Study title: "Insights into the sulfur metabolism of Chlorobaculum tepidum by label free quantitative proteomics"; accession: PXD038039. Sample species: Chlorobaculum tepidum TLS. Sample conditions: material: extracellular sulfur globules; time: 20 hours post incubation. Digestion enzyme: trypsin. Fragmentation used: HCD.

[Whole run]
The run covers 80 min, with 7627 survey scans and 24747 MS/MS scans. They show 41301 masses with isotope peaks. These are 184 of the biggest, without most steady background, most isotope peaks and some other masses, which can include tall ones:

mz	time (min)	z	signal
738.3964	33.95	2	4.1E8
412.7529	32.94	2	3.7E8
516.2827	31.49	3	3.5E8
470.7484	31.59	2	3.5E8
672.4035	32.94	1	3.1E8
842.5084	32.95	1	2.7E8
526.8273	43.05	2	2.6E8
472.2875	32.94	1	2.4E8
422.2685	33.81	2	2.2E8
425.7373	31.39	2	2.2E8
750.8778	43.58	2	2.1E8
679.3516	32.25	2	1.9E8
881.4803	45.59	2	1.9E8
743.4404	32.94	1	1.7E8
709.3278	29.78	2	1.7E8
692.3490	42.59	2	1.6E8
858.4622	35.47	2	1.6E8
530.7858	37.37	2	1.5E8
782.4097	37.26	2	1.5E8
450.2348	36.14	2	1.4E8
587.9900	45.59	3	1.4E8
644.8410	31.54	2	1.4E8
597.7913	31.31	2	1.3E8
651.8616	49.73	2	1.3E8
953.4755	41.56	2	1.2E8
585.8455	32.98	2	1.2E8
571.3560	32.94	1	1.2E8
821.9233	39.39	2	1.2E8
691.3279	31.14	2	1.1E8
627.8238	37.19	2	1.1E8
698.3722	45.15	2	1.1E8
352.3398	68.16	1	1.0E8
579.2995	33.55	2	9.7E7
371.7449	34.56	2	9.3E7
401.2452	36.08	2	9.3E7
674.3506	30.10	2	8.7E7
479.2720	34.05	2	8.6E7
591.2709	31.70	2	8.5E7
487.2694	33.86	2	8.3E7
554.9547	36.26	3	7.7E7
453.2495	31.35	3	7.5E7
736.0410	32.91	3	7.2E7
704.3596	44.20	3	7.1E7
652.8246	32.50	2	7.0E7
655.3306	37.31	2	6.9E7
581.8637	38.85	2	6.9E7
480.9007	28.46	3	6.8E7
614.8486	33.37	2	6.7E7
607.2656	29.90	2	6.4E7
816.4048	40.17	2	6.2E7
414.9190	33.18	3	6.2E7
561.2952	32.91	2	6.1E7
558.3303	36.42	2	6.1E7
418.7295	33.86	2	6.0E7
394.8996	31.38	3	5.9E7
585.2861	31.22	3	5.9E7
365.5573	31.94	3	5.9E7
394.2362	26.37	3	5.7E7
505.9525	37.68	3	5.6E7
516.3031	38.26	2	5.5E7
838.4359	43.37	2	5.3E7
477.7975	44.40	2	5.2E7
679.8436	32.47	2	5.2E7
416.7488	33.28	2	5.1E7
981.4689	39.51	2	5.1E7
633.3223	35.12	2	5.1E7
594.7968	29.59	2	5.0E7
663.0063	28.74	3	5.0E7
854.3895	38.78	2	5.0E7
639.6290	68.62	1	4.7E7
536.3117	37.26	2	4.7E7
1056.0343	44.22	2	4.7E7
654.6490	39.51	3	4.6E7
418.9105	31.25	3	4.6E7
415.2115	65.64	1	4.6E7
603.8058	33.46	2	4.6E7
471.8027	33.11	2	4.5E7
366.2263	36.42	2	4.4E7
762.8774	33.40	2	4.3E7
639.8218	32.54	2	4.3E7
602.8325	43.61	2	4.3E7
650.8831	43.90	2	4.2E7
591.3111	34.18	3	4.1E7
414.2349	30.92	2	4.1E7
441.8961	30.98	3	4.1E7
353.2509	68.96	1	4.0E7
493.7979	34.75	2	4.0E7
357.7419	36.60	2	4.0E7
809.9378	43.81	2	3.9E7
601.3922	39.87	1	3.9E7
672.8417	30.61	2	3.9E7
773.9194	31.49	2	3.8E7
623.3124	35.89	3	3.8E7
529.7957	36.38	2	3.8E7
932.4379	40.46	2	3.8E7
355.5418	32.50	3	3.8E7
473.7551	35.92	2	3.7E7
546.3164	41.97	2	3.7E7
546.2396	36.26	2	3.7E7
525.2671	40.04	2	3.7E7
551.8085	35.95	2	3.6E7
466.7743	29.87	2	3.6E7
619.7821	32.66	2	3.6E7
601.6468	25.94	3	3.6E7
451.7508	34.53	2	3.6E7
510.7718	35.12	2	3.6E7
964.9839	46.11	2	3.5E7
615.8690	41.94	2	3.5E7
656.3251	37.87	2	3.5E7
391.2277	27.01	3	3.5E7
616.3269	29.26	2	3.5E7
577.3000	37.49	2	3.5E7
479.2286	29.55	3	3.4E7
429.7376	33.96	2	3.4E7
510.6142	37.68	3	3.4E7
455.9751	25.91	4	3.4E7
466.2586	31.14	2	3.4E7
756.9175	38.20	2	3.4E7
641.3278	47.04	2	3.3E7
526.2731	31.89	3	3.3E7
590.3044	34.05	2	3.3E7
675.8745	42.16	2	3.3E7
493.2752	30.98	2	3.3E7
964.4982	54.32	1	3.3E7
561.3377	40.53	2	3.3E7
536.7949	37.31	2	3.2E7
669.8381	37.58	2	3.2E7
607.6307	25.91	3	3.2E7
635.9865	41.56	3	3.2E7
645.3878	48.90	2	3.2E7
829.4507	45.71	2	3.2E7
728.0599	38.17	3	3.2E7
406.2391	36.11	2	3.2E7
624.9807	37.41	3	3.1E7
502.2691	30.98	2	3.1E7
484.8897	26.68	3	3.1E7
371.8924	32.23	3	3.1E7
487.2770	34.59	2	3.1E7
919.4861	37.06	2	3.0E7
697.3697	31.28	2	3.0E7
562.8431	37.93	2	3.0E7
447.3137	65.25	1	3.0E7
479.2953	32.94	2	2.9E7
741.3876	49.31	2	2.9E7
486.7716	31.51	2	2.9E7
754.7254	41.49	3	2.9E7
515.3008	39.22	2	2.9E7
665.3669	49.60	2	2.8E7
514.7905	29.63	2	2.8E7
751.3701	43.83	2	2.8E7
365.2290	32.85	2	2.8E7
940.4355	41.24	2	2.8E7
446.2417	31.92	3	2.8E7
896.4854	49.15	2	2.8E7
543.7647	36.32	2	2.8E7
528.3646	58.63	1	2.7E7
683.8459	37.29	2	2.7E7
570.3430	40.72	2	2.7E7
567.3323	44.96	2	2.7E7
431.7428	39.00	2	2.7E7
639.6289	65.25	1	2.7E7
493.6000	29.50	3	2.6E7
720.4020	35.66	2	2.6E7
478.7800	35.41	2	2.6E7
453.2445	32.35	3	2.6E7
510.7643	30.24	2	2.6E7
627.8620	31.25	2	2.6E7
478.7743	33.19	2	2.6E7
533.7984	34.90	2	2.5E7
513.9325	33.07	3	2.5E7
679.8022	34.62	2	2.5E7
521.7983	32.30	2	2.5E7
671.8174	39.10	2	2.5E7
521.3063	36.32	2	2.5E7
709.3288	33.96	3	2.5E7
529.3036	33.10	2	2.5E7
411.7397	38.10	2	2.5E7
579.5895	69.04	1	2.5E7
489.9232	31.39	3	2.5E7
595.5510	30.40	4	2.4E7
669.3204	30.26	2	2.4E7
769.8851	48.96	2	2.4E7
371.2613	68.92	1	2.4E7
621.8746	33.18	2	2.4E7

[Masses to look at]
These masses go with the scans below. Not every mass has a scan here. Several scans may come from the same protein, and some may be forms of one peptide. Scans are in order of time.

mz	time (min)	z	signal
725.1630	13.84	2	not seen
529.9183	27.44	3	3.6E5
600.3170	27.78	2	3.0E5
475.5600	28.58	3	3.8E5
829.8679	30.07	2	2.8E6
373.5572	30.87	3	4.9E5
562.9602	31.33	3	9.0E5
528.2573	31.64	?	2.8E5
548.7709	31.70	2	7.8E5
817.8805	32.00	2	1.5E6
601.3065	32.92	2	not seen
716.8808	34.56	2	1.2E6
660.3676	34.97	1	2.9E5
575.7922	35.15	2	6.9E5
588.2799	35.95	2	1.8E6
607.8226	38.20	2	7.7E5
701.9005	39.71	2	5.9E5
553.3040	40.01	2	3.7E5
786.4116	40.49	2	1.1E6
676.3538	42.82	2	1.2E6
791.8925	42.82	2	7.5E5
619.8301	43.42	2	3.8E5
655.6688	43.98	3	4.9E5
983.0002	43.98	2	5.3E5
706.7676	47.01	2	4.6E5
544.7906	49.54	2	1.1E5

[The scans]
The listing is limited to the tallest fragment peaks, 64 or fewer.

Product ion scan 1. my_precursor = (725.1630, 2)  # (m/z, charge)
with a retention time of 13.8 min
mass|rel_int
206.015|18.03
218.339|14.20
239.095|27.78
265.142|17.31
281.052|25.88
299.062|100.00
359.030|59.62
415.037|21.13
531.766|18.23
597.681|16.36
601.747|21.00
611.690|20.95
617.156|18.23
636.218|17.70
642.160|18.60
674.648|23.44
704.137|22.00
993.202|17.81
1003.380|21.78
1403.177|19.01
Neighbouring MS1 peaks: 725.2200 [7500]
Fragment matches: no assignments
Top hit: no peptide assigned

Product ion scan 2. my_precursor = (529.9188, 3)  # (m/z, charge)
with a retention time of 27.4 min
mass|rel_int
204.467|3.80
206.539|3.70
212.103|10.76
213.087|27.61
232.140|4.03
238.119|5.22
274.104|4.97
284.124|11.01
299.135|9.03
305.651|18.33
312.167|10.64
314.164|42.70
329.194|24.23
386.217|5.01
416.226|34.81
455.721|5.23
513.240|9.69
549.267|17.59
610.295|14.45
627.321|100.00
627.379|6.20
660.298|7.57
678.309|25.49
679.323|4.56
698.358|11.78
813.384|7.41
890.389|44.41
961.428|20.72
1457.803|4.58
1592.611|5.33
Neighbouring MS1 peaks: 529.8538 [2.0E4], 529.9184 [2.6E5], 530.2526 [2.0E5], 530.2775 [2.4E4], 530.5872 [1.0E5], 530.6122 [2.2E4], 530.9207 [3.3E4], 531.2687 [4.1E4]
Fragment matches: 232.14: y2 +GR, 329.19: y3 +P, 416.23: y4 +S, 627.32: y6 +PN, 314.16: y6(2+), 698.36: y7 +A, 813.38: y8 +D, 455.72: y9(2+) +P, 549.27: b5, 678.31: b6 +E, 890.39: b8 +PD, 961.43: b9 +A, 312.17: y3-NH3, 513.24: y5-NH3, 610.30: y6-NH3, 305.65: y6-NH3(2+), 660.30: b6-H2O, 212.10: int(PN), 213.09: int(PD), 274.10: int(SAD), 284.12: int(PDA), 299.14: int(PNS)
Top hit: KFSADEPDAPNSPGR (99%)
Source protein: Uncharacterized protein (CT1413, Q8KCK2)

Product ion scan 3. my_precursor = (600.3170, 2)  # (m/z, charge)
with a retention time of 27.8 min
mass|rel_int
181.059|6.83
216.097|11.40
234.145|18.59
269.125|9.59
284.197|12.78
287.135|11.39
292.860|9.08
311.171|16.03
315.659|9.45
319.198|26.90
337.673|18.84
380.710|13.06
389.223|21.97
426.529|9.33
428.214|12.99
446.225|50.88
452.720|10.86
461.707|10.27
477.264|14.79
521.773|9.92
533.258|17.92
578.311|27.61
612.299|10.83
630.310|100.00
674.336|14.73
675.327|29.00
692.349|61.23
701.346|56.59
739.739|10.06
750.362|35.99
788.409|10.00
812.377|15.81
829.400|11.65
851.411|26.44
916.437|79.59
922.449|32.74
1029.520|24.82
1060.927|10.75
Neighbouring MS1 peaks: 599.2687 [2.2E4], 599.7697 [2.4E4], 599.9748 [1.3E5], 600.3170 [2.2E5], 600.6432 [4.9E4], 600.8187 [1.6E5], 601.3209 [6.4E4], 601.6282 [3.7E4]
Fragment matches: 234.15: y2 +SK, 446.23: y4 +PD, 533.26: y5 +S, 630.31: y6 +P, 315.66: y6(2+), 701.35: y7 +A, 829.40: y8 +Q, 916.44: y9 +S, 1029.52: y10 +I, 284.20: b3 +AVI, 428.21: y4-H2O, 612.30: y6-H2O, 812.38: y8-NH3, 216.10: int(SQ), 269.13: int(SQA-H2O), 287.14: int(SQA)
Top hit: AVISQAPSPDSK (99%)
Source protein: DUF3298 domain-containing protein (CT1080, Q8KDH0)

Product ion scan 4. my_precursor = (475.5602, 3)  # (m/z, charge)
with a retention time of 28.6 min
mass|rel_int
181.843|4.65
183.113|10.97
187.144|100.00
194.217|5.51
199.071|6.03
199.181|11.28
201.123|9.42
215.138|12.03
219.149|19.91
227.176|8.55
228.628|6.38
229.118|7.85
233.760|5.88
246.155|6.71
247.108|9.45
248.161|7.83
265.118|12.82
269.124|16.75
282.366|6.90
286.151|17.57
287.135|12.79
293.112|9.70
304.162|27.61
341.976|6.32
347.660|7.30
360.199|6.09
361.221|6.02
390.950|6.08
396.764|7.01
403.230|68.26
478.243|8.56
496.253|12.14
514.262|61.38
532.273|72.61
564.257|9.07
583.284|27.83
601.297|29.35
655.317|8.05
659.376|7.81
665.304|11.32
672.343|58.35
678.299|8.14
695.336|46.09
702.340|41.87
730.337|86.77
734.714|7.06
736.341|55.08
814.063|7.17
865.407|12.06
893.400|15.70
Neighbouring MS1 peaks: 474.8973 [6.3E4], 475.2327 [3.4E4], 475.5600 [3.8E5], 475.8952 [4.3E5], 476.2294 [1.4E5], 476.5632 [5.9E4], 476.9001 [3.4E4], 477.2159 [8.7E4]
Fragment matches: 304.16: y2 +ER, 403.23: y3 +V, 532.27: y4 +E, 695.34: y5 +Y, 286.15: b2 +ER, 514.26: b4 +ID, 601.30: b5 +S, 730.34: b6 +E, 893.40: b7 +Y, 287.14: y2-NH3, 269.12: b2-NH3, 496.25: b4-H2O, 583.28: b5-H2O, 702.34: a6, 865.41: a7, 201.12: int(ID-CO), 229.12: int(ID), 265.12: int(EY-CO), 293.11: int(EY)
Top hit: ERIDSEYEVER (99%)
Source protein: Helix-turn-helix protein, CopG family (CT0820, Q8KE70)

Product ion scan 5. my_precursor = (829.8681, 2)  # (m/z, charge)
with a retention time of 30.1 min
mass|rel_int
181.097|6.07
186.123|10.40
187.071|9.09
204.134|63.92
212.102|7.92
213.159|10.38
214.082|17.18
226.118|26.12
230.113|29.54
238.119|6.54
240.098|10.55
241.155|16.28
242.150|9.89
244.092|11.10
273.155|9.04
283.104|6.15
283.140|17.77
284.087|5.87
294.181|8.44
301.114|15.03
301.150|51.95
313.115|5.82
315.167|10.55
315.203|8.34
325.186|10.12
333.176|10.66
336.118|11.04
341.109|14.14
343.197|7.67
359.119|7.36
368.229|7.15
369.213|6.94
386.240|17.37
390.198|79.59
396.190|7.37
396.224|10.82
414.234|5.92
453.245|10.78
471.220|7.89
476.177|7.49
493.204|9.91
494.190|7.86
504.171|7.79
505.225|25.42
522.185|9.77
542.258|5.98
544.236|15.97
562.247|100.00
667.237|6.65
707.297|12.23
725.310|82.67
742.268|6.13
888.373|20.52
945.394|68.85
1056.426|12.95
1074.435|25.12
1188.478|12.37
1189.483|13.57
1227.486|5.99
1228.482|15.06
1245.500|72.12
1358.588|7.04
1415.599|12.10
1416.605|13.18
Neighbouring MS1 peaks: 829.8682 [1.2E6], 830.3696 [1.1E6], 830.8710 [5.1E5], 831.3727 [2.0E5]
Fragment matches: 204.13: y2 +GK, 333.18: y3 +E, 390.20: y4 +G, 505.23: y5 +D, 562.25: y6 +G, 725.31: y7 +Y, 888.37: y8 +Y, 945.39: y9 +G, 1074.44: y10 +E, 1188.48: y11 +N, 1245.50: y12 +G, 1358.59: y13 +L, 1415.60: y14 +G, 301.15: b4, 414.23: b5 +L, 186.12: y2-H2O, 315.17: y3-H2O, 544.24: y6-H2O, 707.30: y7-H2O, 1056.43: y10-H2O, 1227.49: y12-H2O, 1228.48: y12-NH3, 226.12: b3-H2O, 283.14: b4-H2O, 396.22: b5-H2O, 453.25: b6-H2O, 273.16: a4, 386.24: a5, 187.07: int(EG), 212.10: int(TAG-H2O), 230.11: int(TAG), 242.15: int(AGL), 244.09: int(NE), 283.10: int(GNE-H2O), 301.11: int(GNE), 336.12: int(YGD), 343.20: int(TAGL), 359.12: int(GDGE), 1189.48: y11+i, 1416.61: y14+i
Top hit: ATAGLGNEGYYGDGEGK (99%)
Source protein: Uncharacterized protein (CT0984, Q8KDR1)

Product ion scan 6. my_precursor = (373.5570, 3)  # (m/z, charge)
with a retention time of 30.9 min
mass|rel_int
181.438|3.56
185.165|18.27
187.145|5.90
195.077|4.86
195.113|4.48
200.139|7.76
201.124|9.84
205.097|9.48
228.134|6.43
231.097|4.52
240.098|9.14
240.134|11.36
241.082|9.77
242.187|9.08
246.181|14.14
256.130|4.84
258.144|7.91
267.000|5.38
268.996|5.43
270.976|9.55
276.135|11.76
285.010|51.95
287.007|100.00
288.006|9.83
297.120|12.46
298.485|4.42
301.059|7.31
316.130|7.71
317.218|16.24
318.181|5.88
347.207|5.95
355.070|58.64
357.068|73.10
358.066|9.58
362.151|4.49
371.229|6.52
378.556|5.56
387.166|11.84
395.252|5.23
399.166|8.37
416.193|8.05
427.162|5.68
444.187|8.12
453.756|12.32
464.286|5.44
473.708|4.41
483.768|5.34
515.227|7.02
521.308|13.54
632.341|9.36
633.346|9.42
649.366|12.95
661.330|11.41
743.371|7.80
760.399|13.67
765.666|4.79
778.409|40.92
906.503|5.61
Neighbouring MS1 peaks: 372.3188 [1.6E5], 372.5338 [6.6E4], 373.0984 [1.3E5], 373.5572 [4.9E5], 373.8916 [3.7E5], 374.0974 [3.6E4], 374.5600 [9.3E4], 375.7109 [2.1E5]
Fragment matches: 246.18: y2 +VK, 317.22: y3 +A, 464.29: y4 +F, 521.31: y5 +G, 649.37: y6 +Q, 778.41: y7 +E, 906.50: y8 +K, 453.76: y8(2+), 632.34: y6-NH3, 760.40: y7-H2O, 185.17: a2, 276.14: int(GFA), 318.18: int(FAV), 371.23: int(LKE)
Top hit: VLKEQGFAVK (99%)
Source protein: ACT domain-containing protein (CT0111, Q8KG57)

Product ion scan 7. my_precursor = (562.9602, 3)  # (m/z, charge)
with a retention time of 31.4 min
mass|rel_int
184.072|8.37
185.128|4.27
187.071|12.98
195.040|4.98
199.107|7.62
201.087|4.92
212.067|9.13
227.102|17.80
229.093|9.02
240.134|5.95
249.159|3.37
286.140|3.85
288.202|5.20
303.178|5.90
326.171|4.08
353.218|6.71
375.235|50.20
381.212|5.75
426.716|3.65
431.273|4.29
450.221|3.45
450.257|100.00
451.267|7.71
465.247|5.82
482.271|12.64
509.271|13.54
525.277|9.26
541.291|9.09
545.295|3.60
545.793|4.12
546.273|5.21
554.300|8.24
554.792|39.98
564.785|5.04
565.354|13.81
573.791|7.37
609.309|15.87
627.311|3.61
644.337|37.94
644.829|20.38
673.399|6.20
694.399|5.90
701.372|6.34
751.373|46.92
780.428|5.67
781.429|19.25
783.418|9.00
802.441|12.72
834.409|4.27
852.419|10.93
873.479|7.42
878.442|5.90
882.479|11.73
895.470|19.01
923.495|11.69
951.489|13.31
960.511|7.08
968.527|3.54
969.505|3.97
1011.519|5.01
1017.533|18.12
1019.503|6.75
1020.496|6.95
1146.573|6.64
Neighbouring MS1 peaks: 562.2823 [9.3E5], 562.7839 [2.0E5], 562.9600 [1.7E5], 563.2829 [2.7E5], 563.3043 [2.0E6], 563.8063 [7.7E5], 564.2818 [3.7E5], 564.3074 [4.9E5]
Fragment matches: 303.18: y2 +QR, 431.27: y3 +K, 673.40: y5 +EL, 802.44: y6 +E, 873.48: y7 +A, 960.51: y8 +S, 1017.53: y9 +G, 509.27: y9(2+), 1146.57: y10 +E, 573.79: y10(2+), 609.31: y11(2+) +A, 644.83: y12(2+) +A, 701.37: y13(2+) +I, 187.07: b2 +EG, 286.14: b3 +V, 564.79: y10-H2O(2+), 381.21: b4-H2O
Top hit: EGVIAAEGSAEELKQR (99%)
Source protein: ABC-type drug export system, ATP-binding protein (CT0184, Q8KFY6)

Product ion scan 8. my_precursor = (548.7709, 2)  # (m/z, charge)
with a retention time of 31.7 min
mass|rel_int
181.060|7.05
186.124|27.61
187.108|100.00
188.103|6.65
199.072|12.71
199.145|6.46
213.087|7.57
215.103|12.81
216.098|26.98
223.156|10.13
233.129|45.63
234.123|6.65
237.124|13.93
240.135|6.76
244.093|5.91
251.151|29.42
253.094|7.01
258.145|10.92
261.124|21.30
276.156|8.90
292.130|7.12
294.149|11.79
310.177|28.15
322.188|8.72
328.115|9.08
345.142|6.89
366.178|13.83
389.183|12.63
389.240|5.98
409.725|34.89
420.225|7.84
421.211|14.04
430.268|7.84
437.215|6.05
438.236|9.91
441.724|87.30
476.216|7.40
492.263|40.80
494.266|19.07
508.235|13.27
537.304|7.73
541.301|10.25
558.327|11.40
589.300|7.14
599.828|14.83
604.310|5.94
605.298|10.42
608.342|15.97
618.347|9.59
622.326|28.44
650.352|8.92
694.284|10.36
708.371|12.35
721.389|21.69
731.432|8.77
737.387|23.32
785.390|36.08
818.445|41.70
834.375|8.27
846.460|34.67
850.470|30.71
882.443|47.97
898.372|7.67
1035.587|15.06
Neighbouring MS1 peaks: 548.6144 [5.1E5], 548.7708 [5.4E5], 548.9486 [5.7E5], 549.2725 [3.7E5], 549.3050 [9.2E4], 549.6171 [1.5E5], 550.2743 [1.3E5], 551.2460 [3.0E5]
Fragment matches: 294.15: y2 +M[Oxidation]K, 494.27: y4 +SL, 622.33: y5 +Q, 785.39: y6 +Y, 882.44: y7 +P, 441.72: y7(2+), 215.10: b2 +DV, 430.27: y4-CH4SO, 558.33: y5-CH4SO, 604.31: y5-H2O, 605.30: y5-NH3, 721.39: y6-CH4SO, 818.45: y7-CH4SO, 409.73: y7-CH4SO(2+), 187.11: a2, 389.18: int(PYQ), 476.22: int(PYQS), 589.30: int(PYQSL)
Top hit: DVPYQSLM[Oxidation]K (99%)
Source protein: Helix-turn-helix protein, CopG family (CT0820, Q8KE70)

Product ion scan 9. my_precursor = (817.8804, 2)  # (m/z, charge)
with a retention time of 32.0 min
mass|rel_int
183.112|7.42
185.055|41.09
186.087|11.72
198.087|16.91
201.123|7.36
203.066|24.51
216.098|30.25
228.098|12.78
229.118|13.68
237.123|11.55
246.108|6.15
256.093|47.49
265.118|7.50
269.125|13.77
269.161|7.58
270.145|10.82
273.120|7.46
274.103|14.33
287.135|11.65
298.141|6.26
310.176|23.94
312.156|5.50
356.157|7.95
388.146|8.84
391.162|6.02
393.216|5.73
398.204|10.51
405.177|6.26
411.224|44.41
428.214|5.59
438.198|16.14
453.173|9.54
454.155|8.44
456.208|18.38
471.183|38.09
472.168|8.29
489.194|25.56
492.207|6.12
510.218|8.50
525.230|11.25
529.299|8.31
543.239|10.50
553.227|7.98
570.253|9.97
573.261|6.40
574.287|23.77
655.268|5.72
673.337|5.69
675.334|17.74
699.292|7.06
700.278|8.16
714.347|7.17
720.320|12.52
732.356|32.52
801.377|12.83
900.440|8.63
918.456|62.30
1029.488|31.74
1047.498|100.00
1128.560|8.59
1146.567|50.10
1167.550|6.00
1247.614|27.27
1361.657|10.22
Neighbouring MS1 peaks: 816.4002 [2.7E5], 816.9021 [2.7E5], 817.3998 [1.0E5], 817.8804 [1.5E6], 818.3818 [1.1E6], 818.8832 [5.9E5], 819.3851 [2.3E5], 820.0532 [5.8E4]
Fragment matches: 310.18: y2 +YK, 411.22: y3 +T, 574.29: y4 +Y, 675.33: y5 +T, 732.36: y6 +G, 918.46: y8 +VS, 1047.50: y9 +E, 1146.57: y10 +V, 1247.61: y11 +T, 1361.66: y12 +N, 203.07: b2 +DS, 274.10: b3 +A, 388.15: b4 +N, 489.19: b5 +T, 393.22: y3-H2O, 714.35: y6-H2O, 801.38: y7-H2O, 900.44: y8-H2O, 1029.49: y9-H2O, 1128.56: y10-H2O, 185.06: b2-H2O, 256.09: b3-H2O, 471.18: b5-H2O, 472.17: b5-NH3, 570.25: b6-H2O, 699.29: b7-H2O, 700.28: b7-NH3, 246.11: a3, 183.11: int(TV-H2O), 186.09: int(AN), 198.09: int(NT-H2O), 201.12: int(TV), 216.10: int(NT), 229.12: int(VE), 237.12: int(TY-CO), 265.12: int(TY), 269.13: int(ANT-H2O), 273.12: int(SAN), 287.14: int(ANT)
Top hit: DSANTVEVSGTYTYK (99%)
Source protein: Uncharacterized protein (CT0984, Q8KDR1)

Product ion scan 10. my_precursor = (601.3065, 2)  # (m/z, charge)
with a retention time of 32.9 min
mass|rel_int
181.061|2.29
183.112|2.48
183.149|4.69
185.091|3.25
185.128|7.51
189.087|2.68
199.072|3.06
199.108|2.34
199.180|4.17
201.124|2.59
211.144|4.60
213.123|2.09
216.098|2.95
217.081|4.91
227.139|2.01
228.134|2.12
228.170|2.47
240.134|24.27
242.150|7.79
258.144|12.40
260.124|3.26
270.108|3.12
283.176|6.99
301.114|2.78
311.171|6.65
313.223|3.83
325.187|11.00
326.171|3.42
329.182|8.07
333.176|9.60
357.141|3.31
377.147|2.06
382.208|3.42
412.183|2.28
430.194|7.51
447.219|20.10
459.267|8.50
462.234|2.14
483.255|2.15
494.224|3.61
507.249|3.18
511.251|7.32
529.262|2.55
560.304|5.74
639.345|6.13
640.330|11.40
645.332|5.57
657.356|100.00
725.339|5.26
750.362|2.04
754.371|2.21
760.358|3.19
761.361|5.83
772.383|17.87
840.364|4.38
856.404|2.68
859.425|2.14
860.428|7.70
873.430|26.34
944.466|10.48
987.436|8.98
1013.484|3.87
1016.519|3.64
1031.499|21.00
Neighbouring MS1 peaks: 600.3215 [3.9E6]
Fragment matches: 333.18: y3 +GEK, 447.22: y4 +N, 560.30: y5 +L, 657.36: y6 +P, 772.38: y7 +D, 873.43: y8 +T, 944.47: y9 +A, 1031.50: y10 +S, 258.14: b3 +GLS, 329.18: b4 +A, 430.19: y4-NH3, 639.35: y6-H2O, 640.33: y6-NH3, 754.37: y7-H2O, 856.40: y8-NH3, 1013.48: y10-H2O, 507.25: y10-H2O(2+), 240.13: b3-H2O, 311.17: b4-H2O, 183.11: int(LS-H2O), 183.15: int(PL-CO), 189.09: int(TD-CO), 199.07: int(TD-H2O), 201.12: int(LS), 211.14: int(PL), 217.08: int(TD), 228.13: int(LN), 260.12: int(SAT), 301.11: int(NGE), 325.19: int(PLN), 326.17: int(DPL), 382.21: int(PLNG), 511.25: int(PLNGE)
Top hit: GLSATDPLNGEK (99%)
Source protein: DUF3298 domain-containing protein (CT1080, Q8KDH0)

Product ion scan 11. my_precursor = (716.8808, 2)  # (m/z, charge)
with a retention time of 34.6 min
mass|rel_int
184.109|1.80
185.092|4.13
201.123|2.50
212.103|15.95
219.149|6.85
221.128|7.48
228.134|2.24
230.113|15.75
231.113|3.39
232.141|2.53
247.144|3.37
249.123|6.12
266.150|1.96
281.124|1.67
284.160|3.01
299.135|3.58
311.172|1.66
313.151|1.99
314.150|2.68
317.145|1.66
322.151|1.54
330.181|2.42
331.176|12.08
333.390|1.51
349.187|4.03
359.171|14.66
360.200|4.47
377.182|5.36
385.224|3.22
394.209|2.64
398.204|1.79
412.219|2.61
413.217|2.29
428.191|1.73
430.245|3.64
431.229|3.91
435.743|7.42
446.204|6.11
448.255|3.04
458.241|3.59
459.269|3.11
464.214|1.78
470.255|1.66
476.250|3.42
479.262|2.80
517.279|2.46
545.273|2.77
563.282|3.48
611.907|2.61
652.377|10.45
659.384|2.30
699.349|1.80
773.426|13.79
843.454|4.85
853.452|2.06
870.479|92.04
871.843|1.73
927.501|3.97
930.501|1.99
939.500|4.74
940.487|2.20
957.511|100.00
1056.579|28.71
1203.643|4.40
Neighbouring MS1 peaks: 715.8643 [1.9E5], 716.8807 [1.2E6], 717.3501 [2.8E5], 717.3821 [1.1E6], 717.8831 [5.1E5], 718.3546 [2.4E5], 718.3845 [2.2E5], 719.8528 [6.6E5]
Fragment matches: 232.14: y2 +GR, 360.20: y3 +Q, 459.27: y4 +V, 659.38: y6 +TV, 773.43: y8 +GG, 870.48: y9 +P, 435.74: y9(2+), 957.51: y10 +S, 479.26: y10(2+), 1056.58: y11 +V, 1203.64: y12 +F, 230.11: b3 +GAT, 377.18: b4 +F, 476.25: b5 +V, 563.28: b6 +S, 853.45: y9-NH3, 939.50: y10-H2O, 940.49: y10-NH3, 470.26: y10-H2O(2+), 212.10: b3-H2O, 359.17: b4-H2O, 458.24: b5-H2O, 545.27: b6-H2O, 699.35: b8-H2O, 349.19: a4, 448.26: a5, 185.09: int(SP), 201.12: int(TV), 219.15: int(FV-CO), 221.13: int(TF-CO), 228.13: int(VQ), 231.11: int(TF-H2O), 247.14: int(FV), 249.12: int(TF), 266.15: int(VSP-H2O), 284.16: int(VSP), 299.14: int(SPGG), 313.15: int(PGGT), 412.22: int(PGGTV), 431.23: int(FVSP)
Top hit: GATFVSPGGTVVQGR (99%)
Source protein: Geranylgeranyl hydrogenase BchP, putative (CT1232, Q8KD24)

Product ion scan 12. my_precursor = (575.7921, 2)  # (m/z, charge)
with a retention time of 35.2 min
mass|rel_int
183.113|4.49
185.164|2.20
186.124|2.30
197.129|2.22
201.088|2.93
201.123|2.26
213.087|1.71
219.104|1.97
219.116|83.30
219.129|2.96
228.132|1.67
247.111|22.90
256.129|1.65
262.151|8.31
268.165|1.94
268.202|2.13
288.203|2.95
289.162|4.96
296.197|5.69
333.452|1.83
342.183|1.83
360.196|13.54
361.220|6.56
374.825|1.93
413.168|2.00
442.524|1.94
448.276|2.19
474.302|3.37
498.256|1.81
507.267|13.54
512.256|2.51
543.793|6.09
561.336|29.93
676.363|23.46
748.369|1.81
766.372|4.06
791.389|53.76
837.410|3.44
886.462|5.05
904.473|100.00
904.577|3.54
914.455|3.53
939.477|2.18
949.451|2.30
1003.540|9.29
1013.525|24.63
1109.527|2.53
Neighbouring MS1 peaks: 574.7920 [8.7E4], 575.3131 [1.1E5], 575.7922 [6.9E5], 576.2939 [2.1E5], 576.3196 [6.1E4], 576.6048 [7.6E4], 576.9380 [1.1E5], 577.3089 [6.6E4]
Fragment matches: 262.15: y2 +SR, 361.22: y3 +V, 474.30: y4 +L, 561.34: y5 +S, 676.36: y6 +D, 791.39: y7 +D, 904.47: y8 +L, 1003.54: y9 +V, 247.11: b2 +M[Oxidation]V, 360.20: b3 +L, 886.46: y8-H2O, 183.11: b2-CH4SO, 296.20: b3-CH4SO, 342.18: b3-H2O, 219.12: a2, 543.79: precursor-CH4SO(2+), 201.12: int(SL)
Top hit: M[Oxidation]VLDDSLVSR (99%)
Source protein: Geranylgeranyl hydrogenase BchP, putative (CT1232, Q8KD24)

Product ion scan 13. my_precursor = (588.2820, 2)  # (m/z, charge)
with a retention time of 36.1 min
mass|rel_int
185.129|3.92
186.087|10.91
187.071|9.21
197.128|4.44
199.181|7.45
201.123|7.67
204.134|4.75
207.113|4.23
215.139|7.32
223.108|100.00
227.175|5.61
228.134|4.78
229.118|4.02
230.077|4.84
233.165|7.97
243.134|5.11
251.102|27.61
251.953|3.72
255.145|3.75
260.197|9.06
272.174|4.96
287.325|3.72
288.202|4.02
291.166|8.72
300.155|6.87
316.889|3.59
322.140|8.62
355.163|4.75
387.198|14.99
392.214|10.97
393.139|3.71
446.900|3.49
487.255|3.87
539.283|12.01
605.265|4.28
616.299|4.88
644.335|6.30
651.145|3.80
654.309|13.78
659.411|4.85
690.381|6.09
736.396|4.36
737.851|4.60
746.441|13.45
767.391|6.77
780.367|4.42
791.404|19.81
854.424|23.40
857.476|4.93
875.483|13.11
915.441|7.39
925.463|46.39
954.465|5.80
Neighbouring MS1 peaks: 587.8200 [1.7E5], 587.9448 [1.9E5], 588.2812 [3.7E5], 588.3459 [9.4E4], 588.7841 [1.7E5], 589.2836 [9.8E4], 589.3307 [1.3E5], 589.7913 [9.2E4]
Fragment matches: 204.13: y2 +GK, 291.17: y3 +S, 392.21: y4 +T, 539.28: y5 +F, 654.31: y6 +D, 767.39: y7 +L, 854.42: y8 +S, 925.46: y9 +A, 251.10: b2 +SY, 322.14: b3 +A, 223.11: a2, 201.12: int(SL), 229.12: int(LD)
Top hit: SYASLDFTSGK (99%)
Source protein: Oxidoreductase, Gfo/Idh/MocA family (CT0991, Q8KDQ4)
Likely also present: GQQLEDHYFGSIPDR (3+), giving 186.09: b2, 387.20: y3, 644.34: y6, 791.40: y7, 954.47: y8

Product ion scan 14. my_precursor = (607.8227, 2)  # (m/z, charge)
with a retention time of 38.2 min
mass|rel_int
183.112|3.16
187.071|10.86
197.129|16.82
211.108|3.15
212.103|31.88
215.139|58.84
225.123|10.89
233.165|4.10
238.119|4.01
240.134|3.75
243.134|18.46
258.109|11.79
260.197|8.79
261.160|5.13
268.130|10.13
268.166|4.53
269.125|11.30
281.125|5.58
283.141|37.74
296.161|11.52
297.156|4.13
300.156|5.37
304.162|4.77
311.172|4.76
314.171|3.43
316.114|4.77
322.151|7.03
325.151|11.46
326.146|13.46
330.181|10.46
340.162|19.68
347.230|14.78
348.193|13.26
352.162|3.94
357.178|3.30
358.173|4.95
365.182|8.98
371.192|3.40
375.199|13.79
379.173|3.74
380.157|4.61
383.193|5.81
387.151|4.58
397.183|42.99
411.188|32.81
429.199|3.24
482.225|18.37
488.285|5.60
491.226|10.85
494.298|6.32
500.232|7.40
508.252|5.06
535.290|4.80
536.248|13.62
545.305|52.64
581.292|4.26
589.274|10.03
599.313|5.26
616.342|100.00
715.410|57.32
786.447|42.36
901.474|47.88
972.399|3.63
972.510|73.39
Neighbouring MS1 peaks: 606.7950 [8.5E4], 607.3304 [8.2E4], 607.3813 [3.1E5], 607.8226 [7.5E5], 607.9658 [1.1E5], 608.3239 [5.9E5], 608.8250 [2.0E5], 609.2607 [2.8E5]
Fragment matches: 304.16: y2 +ER, 375.20: y3 +A, 488.29: y4 +I, 545.31: y5 +G, 616.34: y6 +A, 715.41: y7 +V, 786.45: y8 +A, 901.47: y9 +D, 972.51: y10 +A, 243.13: b2 +EL, 314.17: b3 +A, 429.20: b4 +D, 500.23: b5 +A, 358.17: y3-NH3, 225.12: b2-H2O, 296.16: b3-H2O, 411.19: b4-H2O, 482.23: b5-H2O, 581.29: b6-H2O, 215.14: a2, 187.07: int(AD), 258.11: int(ADA), 300.16: int(LAD), 357.18: int(ADAV), 371.19: int(LADA)
Top hit: ELADAVAGIAER (99%)
Source protein: Cytosol non-specific dipeptidase (pepD, Q8KDJ2)

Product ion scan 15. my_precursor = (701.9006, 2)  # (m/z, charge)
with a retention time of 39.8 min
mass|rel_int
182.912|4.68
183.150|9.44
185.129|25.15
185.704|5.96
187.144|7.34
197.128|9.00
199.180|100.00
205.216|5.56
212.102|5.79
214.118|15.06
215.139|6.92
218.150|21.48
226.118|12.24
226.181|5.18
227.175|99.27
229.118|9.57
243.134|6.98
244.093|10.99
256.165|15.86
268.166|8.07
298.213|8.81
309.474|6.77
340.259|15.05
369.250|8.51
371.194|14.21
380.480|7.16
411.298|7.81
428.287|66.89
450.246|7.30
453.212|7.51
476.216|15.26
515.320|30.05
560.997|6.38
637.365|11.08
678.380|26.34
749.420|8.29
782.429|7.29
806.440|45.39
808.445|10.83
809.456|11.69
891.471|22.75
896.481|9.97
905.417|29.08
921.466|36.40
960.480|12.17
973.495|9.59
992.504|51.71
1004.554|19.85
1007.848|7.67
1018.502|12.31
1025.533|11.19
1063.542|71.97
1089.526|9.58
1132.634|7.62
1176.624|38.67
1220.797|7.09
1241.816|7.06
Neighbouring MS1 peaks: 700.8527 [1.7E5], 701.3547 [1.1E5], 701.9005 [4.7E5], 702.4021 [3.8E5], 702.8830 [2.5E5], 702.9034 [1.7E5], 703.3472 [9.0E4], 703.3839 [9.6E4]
Fragment matches: 218.15: y2 +AK, 428.29: y4 +PI, 515.32: y5 +S, 678.38: y6 +Y, 749.42: y7 +A, 806.44: y8 +G, 921.47: y9 +D, 992.50: y10 +A, 1063.54: y11 +A, 1176.62: y12 +I, 227.18: b2 +II, 340.26: b3 +I, 411.30: b4 +A, 199.18: a2, 185.13: int(IA), 244.09: int(ADG), 256.17: int(IAA), 298.21: int(IIA), 369.25: int(IIAA), 371.19: int(IAAD)
Top hit: IIIAADGAYSPIAK (99%)
Source protein: Geranylgeranyl hydrogenase BchP, putative (CT1232, Q8KD24)

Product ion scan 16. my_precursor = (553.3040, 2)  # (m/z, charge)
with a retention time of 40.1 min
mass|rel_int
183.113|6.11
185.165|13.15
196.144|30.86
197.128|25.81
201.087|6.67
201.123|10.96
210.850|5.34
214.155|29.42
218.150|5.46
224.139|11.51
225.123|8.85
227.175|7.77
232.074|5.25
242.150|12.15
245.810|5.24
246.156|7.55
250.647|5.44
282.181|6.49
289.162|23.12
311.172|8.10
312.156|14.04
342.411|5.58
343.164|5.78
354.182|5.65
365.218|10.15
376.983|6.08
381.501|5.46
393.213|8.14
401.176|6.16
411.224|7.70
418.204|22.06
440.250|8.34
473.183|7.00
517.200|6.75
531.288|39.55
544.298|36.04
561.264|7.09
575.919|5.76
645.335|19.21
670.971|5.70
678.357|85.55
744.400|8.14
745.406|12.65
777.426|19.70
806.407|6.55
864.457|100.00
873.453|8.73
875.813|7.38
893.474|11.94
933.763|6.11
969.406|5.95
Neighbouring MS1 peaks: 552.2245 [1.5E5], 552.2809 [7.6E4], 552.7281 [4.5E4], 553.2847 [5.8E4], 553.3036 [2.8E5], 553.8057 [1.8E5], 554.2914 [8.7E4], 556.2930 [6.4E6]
Fragment matches: 289.16: y2 +NR, 418.20: y3 +E, 531.29: y4 +L, 678.36: y5 +F, 777.43: y6 +V, 864.46: y7 +S, 242.15: b2 +QL, 401.18: y3-NH3, 224.14: b2-H2O, 225.12: b2-NH3, 311.17: b3-H2O, 312.16: b3-NH3, 411.22: b4-NH3, 214.16: a2, 544.30: precursor-H2O(2+), 183.11: int(LS-H2O), 201.12: int(LS)
Top hit: QLSVFLENR (99%)
Source protein: ACT domain-containing protein (CT0111, Q8KG57)

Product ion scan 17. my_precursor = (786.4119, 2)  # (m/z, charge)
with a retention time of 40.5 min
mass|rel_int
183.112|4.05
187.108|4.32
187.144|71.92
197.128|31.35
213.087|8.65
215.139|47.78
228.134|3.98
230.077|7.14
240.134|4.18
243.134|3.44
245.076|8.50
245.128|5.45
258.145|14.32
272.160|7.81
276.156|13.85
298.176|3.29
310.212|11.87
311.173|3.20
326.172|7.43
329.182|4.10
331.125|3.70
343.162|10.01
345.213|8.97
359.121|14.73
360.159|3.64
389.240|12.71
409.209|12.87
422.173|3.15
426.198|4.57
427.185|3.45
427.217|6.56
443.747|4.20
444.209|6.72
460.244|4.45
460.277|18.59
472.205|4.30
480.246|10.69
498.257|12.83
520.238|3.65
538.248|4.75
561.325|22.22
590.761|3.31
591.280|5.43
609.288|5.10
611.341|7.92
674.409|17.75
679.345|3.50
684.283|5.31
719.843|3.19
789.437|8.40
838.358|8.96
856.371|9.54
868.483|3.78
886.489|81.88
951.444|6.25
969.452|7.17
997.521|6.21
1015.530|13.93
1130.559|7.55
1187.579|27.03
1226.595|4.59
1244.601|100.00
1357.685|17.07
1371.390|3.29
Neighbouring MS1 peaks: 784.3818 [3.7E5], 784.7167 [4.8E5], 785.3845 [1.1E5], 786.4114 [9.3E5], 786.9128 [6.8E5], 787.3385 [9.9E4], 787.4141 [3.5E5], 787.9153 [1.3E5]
Fragment matches: 276.16: y2 +EK, 389.24: y3 +I, 460.28: y4 +A, 561.33: y5 +T, 674.41: y6 +L, 789.44: y7 +D, 886.49: y8 +P, 443.75: y8(2+), 1015.53: y9 +E, 1130.56: y10 +D, 1187.58: y11 +G, 1244.60: y12 +G, 1357.69: y13 +I, 679.35: y13(2+), 215.14: b2 +IT, 258.15: y2-H2O, 868.48: y8-H2O, 997.52: y9-H2O, 1226.60: y12-H2O, 197.13: b2-H2O, 310.21: b3-H2O, 187.14: a2, 213.09: int(PD), 228.13: int(IGG), 230.08: int(GGD), 243.13: int(IE), 245.08: int(DE), 272.16: int(TIG), 326.17: int(PDL), 329.18: int(TIGG), 343.16: int(IGGD), 359.12: int(GGDE), 427.22: int(PDLT), 498.26: int(PDLTA), 611.34: int(PDLTAI)
Top hit: ITIGGDEPDLTAIEK (99%)
Source protein: PhoH-like protein (CT1259, Q8KCZ8)

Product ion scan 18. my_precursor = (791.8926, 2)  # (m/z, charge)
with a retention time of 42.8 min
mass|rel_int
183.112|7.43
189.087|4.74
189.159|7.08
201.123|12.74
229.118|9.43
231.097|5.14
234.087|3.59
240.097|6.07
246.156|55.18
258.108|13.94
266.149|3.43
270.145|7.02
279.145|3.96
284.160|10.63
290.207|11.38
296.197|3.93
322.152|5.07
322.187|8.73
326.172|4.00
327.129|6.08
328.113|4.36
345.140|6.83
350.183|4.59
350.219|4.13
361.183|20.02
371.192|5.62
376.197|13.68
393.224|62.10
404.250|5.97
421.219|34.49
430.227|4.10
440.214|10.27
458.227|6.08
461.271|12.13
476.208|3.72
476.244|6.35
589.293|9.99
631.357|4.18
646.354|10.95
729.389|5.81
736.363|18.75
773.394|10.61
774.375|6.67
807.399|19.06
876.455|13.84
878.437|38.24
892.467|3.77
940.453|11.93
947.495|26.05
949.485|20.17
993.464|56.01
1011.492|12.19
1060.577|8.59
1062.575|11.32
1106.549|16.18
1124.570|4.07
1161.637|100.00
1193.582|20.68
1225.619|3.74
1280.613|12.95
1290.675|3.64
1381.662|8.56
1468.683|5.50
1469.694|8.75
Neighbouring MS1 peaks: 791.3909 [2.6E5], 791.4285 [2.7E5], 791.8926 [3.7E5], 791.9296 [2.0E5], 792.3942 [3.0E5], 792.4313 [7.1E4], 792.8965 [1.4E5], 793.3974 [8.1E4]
Fragment matches: 246.16: y2 +AR, 476.24: y4 +TE, 646.35: y6 +GL, 940.45: y8 +FM[Oxidation], 1011.49: y9 +A, 1124.57: y10 +L, 1225.62: y11 +T, 1469.69: y13 +DE, 229.12: b2 +ID, 729.39: y7-CH4SO, 876.46: y8-CH4SO, 947.50: y9-CH4SO, 1060.58: y10-CH4SO, 1106.55: y10-H2O, 201.12: a2
Top hit: IDETLAFM[Oxidation]GLTEAR (95%)
Source protein: ABC-type drug export system, ATP-binding protein (CT0184, Q8KFY6)
Likely also present: ISTSSIDAAFLDDAR (2+), giving 361.18: y3, 476.21: y4, 589.29: y5, 736.36: y6, 807.40: y7, 878.44: y8, 993.46: y9, 1193.58: y11, 1280.61: y12, 1381.66: y13, 1468.68: y14

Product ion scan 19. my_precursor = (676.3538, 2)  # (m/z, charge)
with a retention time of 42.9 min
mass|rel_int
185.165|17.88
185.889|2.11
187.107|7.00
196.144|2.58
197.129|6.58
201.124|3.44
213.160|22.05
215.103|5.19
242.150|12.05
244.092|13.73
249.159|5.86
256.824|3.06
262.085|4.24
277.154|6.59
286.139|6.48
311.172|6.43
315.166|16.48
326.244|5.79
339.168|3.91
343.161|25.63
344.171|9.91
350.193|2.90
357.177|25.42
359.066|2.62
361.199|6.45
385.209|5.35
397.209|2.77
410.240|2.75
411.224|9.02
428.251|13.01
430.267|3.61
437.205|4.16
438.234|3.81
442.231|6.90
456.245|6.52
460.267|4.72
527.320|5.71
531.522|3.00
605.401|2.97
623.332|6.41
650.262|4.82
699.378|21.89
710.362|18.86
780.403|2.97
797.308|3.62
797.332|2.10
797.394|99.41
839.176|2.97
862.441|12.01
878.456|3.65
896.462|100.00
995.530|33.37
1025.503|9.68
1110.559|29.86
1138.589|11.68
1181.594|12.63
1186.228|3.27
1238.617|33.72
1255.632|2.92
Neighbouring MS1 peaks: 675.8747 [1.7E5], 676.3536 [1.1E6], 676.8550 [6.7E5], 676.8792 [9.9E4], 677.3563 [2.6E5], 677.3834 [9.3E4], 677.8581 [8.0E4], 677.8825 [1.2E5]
Fragment matches: 361.20: y2 +WR, 460.27: y3 +V, 623.33: y4 +Y, 710.36: y5 +S, 797.39: y6 +S, 896.46: y7 +V, 995.53: y8 +V, 1110.56: y9 +D, 1181.59: y10 +A, 1238.62: y11 +G, 242.15: b3 +IGA, 357.18: b4 +D, 456.25: b5 +V, 344.17: y2-NH3, 878.46: y7-H2O, 339.17: b4-H2O, 438.23: b5-H2O, 428.25: a5, 187.11: int(VS), 215.10: int(DV), 244.09: int(GAD), 286.14: int(ADV), 343.16: int(GADV), 385.21: int(ADVV), 437.21: int(VSSY)
Top hit: IGADVVSSYVWR (99%)
Source protein: Uncharacterized protein (CT0984, Q8KDR1)

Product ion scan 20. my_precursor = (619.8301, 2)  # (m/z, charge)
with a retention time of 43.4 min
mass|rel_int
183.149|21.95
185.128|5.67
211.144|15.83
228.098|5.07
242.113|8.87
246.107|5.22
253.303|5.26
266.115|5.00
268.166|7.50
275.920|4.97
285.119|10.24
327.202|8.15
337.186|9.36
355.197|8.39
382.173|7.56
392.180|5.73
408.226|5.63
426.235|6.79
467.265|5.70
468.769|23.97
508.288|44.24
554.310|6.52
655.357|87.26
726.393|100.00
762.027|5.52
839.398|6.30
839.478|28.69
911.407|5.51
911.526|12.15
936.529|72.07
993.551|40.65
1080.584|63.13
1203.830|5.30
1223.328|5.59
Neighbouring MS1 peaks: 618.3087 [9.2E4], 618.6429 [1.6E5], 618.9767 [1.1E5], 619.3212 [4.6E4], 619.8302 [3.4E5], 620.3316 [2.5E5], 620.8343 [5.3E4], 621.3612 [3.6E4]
Fragment matches: 508.29: y4, 655.36: y5 +F, 726.39: y6 +A, 839.48: y7 +L, 936.53: y8 +P, 468.77: y8(2+), 993.55: y9 +G, 1080.58: y10 +S, 246.11: b3 +SAS, 228.10: b3-H2O, 285.12: b4-H2O, 382.17: b5-H2O, 183.15: int(PL-CO), 185.13: int(LA), 211.14: int(PL), 242.11: int(SGP), 268.17: int(GPL), 355.20: int(SGPL)
Top hit: SASGPLAFGLYR (99%)
Source protein: DUF3298 domain-containing protein (CT1080, Q8KDH0)

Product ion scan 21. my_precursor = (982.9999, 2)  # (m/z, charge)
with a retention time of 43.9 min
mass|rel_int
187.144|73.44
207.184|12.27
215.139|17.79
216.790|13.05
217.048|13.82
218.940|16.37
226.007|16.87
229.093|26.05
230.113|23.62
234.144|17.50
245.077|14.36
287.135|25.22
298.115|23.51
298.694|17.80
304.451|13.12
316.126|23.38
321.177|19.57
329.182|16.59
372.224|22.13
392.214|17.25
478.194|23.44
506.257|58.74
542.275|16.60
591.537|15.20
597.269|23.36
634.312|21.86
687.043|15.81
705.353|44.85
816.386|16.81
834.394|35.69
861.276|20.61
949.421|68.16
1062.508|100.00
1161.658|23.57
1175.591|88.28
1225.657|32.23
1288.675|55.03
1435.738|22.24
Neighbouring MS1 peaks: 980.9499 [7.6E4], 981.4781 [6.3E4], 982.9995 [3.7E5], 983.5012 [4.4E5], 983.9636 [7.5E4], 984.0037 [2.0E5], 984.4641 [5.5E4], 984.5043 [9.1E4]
Fragment matches: 234.14: y2 +SK, 321.18: y3 +S, 392.21: y4 +A, 506.26: y5 +N, 634.31: y6 +Q, 705.35: y7 +A, 834.39: y8 +E, 949.42: y9 +D, 1062.51: y10 +L, 1175.59: y11 +I, 1288.68: y12 +I, 1435.74: y13 +F, 215.14: b2 +TL, 329.18: b3 +N, 816.39: y8-H2O, 187.14: a2, 229.09: int(NN), 245.08: int(DE), 298.12: int(NNS-H2O), 316.13: int(NNS)
Top hit: TLNNSFIILDEAQNASSK (99%)
Source protein: PhoH-like protein (CT1259, Q8KCZ8)

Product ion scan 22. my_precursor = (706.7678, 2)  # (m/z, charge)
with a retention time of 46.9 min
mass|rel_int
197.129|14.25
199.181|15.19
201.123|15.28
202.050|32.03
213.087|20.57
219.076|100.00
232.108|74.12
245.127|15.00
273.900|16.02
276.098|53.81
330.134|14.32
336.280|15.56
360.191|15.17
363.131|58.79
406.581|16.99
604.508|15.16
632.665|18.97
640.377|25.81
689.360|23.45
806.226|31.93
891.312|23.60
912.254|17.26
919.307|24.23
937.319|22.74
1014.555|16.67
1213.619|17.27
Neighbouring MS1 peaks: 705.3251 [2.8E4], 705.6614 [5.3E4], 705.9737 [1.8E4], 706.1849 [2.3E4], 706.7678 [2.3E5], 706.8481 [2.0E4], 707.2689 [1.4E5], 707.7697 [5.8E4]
Fragment matches: no assignments
Top hit: unknown

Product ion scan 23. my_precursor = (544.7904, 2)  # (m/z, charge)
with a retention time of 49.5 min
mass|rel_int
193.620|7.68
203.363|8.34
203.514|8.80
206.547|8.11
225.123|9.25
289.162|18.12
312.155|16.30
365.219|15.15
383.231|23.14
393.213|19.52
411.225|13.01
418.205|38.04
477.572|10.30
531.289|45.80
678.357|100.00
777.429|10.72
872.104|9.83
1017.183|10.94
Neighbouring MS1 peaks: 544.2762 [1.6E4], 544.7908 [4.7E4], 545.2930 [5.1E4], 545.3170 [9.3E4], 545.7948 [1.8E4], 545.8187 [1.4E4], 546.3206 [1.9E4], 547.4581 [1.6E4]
Against scan 16, this peptide measures about 17.03 Da lighter. Recurring here: that scan's y2, y3, y4, y5 and y6. Moved by the same mass: scan 16's b2 to 225.12.
Fragment matches: 289.16: y2 +NR, 418.21: y3 +E, 531.29: y4 +L, 678.36: y5 +F, 777.43: y6 +V, 225.12: b2 +[Gln->pyro-Glu]-QL, 312.16: b3 +S, 411.23: b4 +V, 393.21: b4-H2O, 383.23: a4
Top hit: [Gln->pyro-Glu]-QLSVFLENR (99%)
Source protein: ACT domain-containing protein (CT0111, Q8KG57)

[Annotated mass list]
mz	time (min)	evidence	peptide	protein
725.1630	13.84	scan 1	unknown	-
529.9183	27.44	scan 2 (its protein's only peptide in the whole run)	KFSADEPDAPNSPGR	Uncharacterized protein (Q8KCK2) (rests on one peptide)
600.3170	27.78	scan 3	AVISQAPSPDSK	DUF3298 domain-containing protein (Q8KDH0)
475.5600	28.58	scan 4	ERIDSEYEVER	Helix-turn-helix protein, CopG family (Q8KE70)
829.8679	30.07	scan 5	ATAGLGNEGYYGDGEGK	Uncharacterized protein (Q8KDR1)
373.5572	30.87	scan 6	VLKEQGFAVK	ACT domain-containing protein (Q8KG57)
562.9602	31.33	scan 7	EGVIAAEGSAEELKQR	ABC-type drug export system, ATP-binding protein (Q8KFY6)
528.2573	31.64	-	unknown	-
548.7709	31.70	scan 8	DVPYQSLM[Oxidation]K	Helix-turn-helix protein, CopG family (Q8KE70)
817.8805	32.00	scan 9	DSANTVEVSGTYTYK	Uncharacterized protein (Q8KDR1)
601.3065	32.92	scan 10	GLSATDPLNGEK	DUF3298 domain-containing protein (Q8KDH0)
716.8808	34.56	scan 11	GATFVSPGGTVVQGR	Geranylgeranyl hydrogenase BchP, putative (Q8KD24)
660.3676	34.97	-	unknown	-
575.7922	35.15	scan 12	M[Oxidation]VLDDSLVSR	Geranylgeranyl hydrogenase BchP, putative (Q8KD24)
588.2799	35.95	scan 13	SYASLDFTSGK	Oxidoreductase, Gfo/Idh/MocA family (Q8KDQ4)
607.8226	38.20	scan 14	ELADAVAGIAER	pepD
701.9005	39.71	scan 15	IIIAADGAYSPIAK	Geranylgeranyl hydrogenase BchP, putative (Q8KD24)
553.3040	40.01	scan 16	QLSVFLENR	ACT domain-containing protein (Q8KG57)
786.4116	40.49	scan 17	ITIGGDEPDLTAIEK	PhoH-like protein (Q8KCZ8)
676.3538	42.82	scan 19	IGADVVSSYVWR	Uncharacterized protein (Q8KDR1)
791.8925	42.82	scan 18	IDETLAFM[Oxidation]GLTEAR	ABC-type drug export system, ATP-binding protein (Q8KFY6)
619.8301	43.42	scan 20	SASGPLAFGLYR	DUF3298 domain-containing protein (Q8KDH0)
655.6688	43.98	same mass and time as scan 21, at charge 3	TLNNSFIILDEAQNASSK	PhoH-like protein (Q8KCZ8)
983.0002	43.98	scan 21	TLNNSFIILDEAQNASSK	PhoH-like protein (Q8KCZ8)
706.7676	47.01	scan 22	unknown	-
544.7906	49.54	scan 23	[Gln->pyro-Glu]-QLSVFLENR	ACT domain-containing protein (Q8KG57)

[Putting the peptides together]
- Scans 3, 10 and 20: 3 peptides of DUF3298 domain-containing protein (CT1080, Q8KDH0). These scans cover residues 25-36, 72-83 and 189-200 of its 262 residues.
- Scans 4 and 8: 2 peptides of Helix-turn-helix protein, CopG family (CT0820, Q8KE70). These scans cover residues 70-78 and 83-93 of its 101 residues.
- Scans 5, 9 and 19: 3 peptides of Uncharacterized protein (CT0984, Q8KDR1). These scans cover residues 31-42, 126-140 and 177-193 of its 230 residues.
- Scans 6, 16 and 23: 2 peptides of ACT domain-containing protein (CT0111, Q8KG57). These scans cover residues 5-13 and 58-67 of its 142 residues.
- Scans 7 and 18: 2 peptides of ABC-type drug export system, ATP-binding protein (CT0184, Q8KFY6). These scans cover residues 121-134 and 216-231 of its 269 residues.
- Scans 11, 12 and 15: 3 peptides of Geranylgeranyl hydrogenase BchP, putative (CT1232, Q8KD24). These scans cover residues 76-90, 107-116 and 155-168 of its 399 residues.
- Scans 17 and 21: 2 peptides of PhoH-like protein (CT1259, Q8KCZ8). These scans cover residues 43-57 and 225-242 of its 329 residues.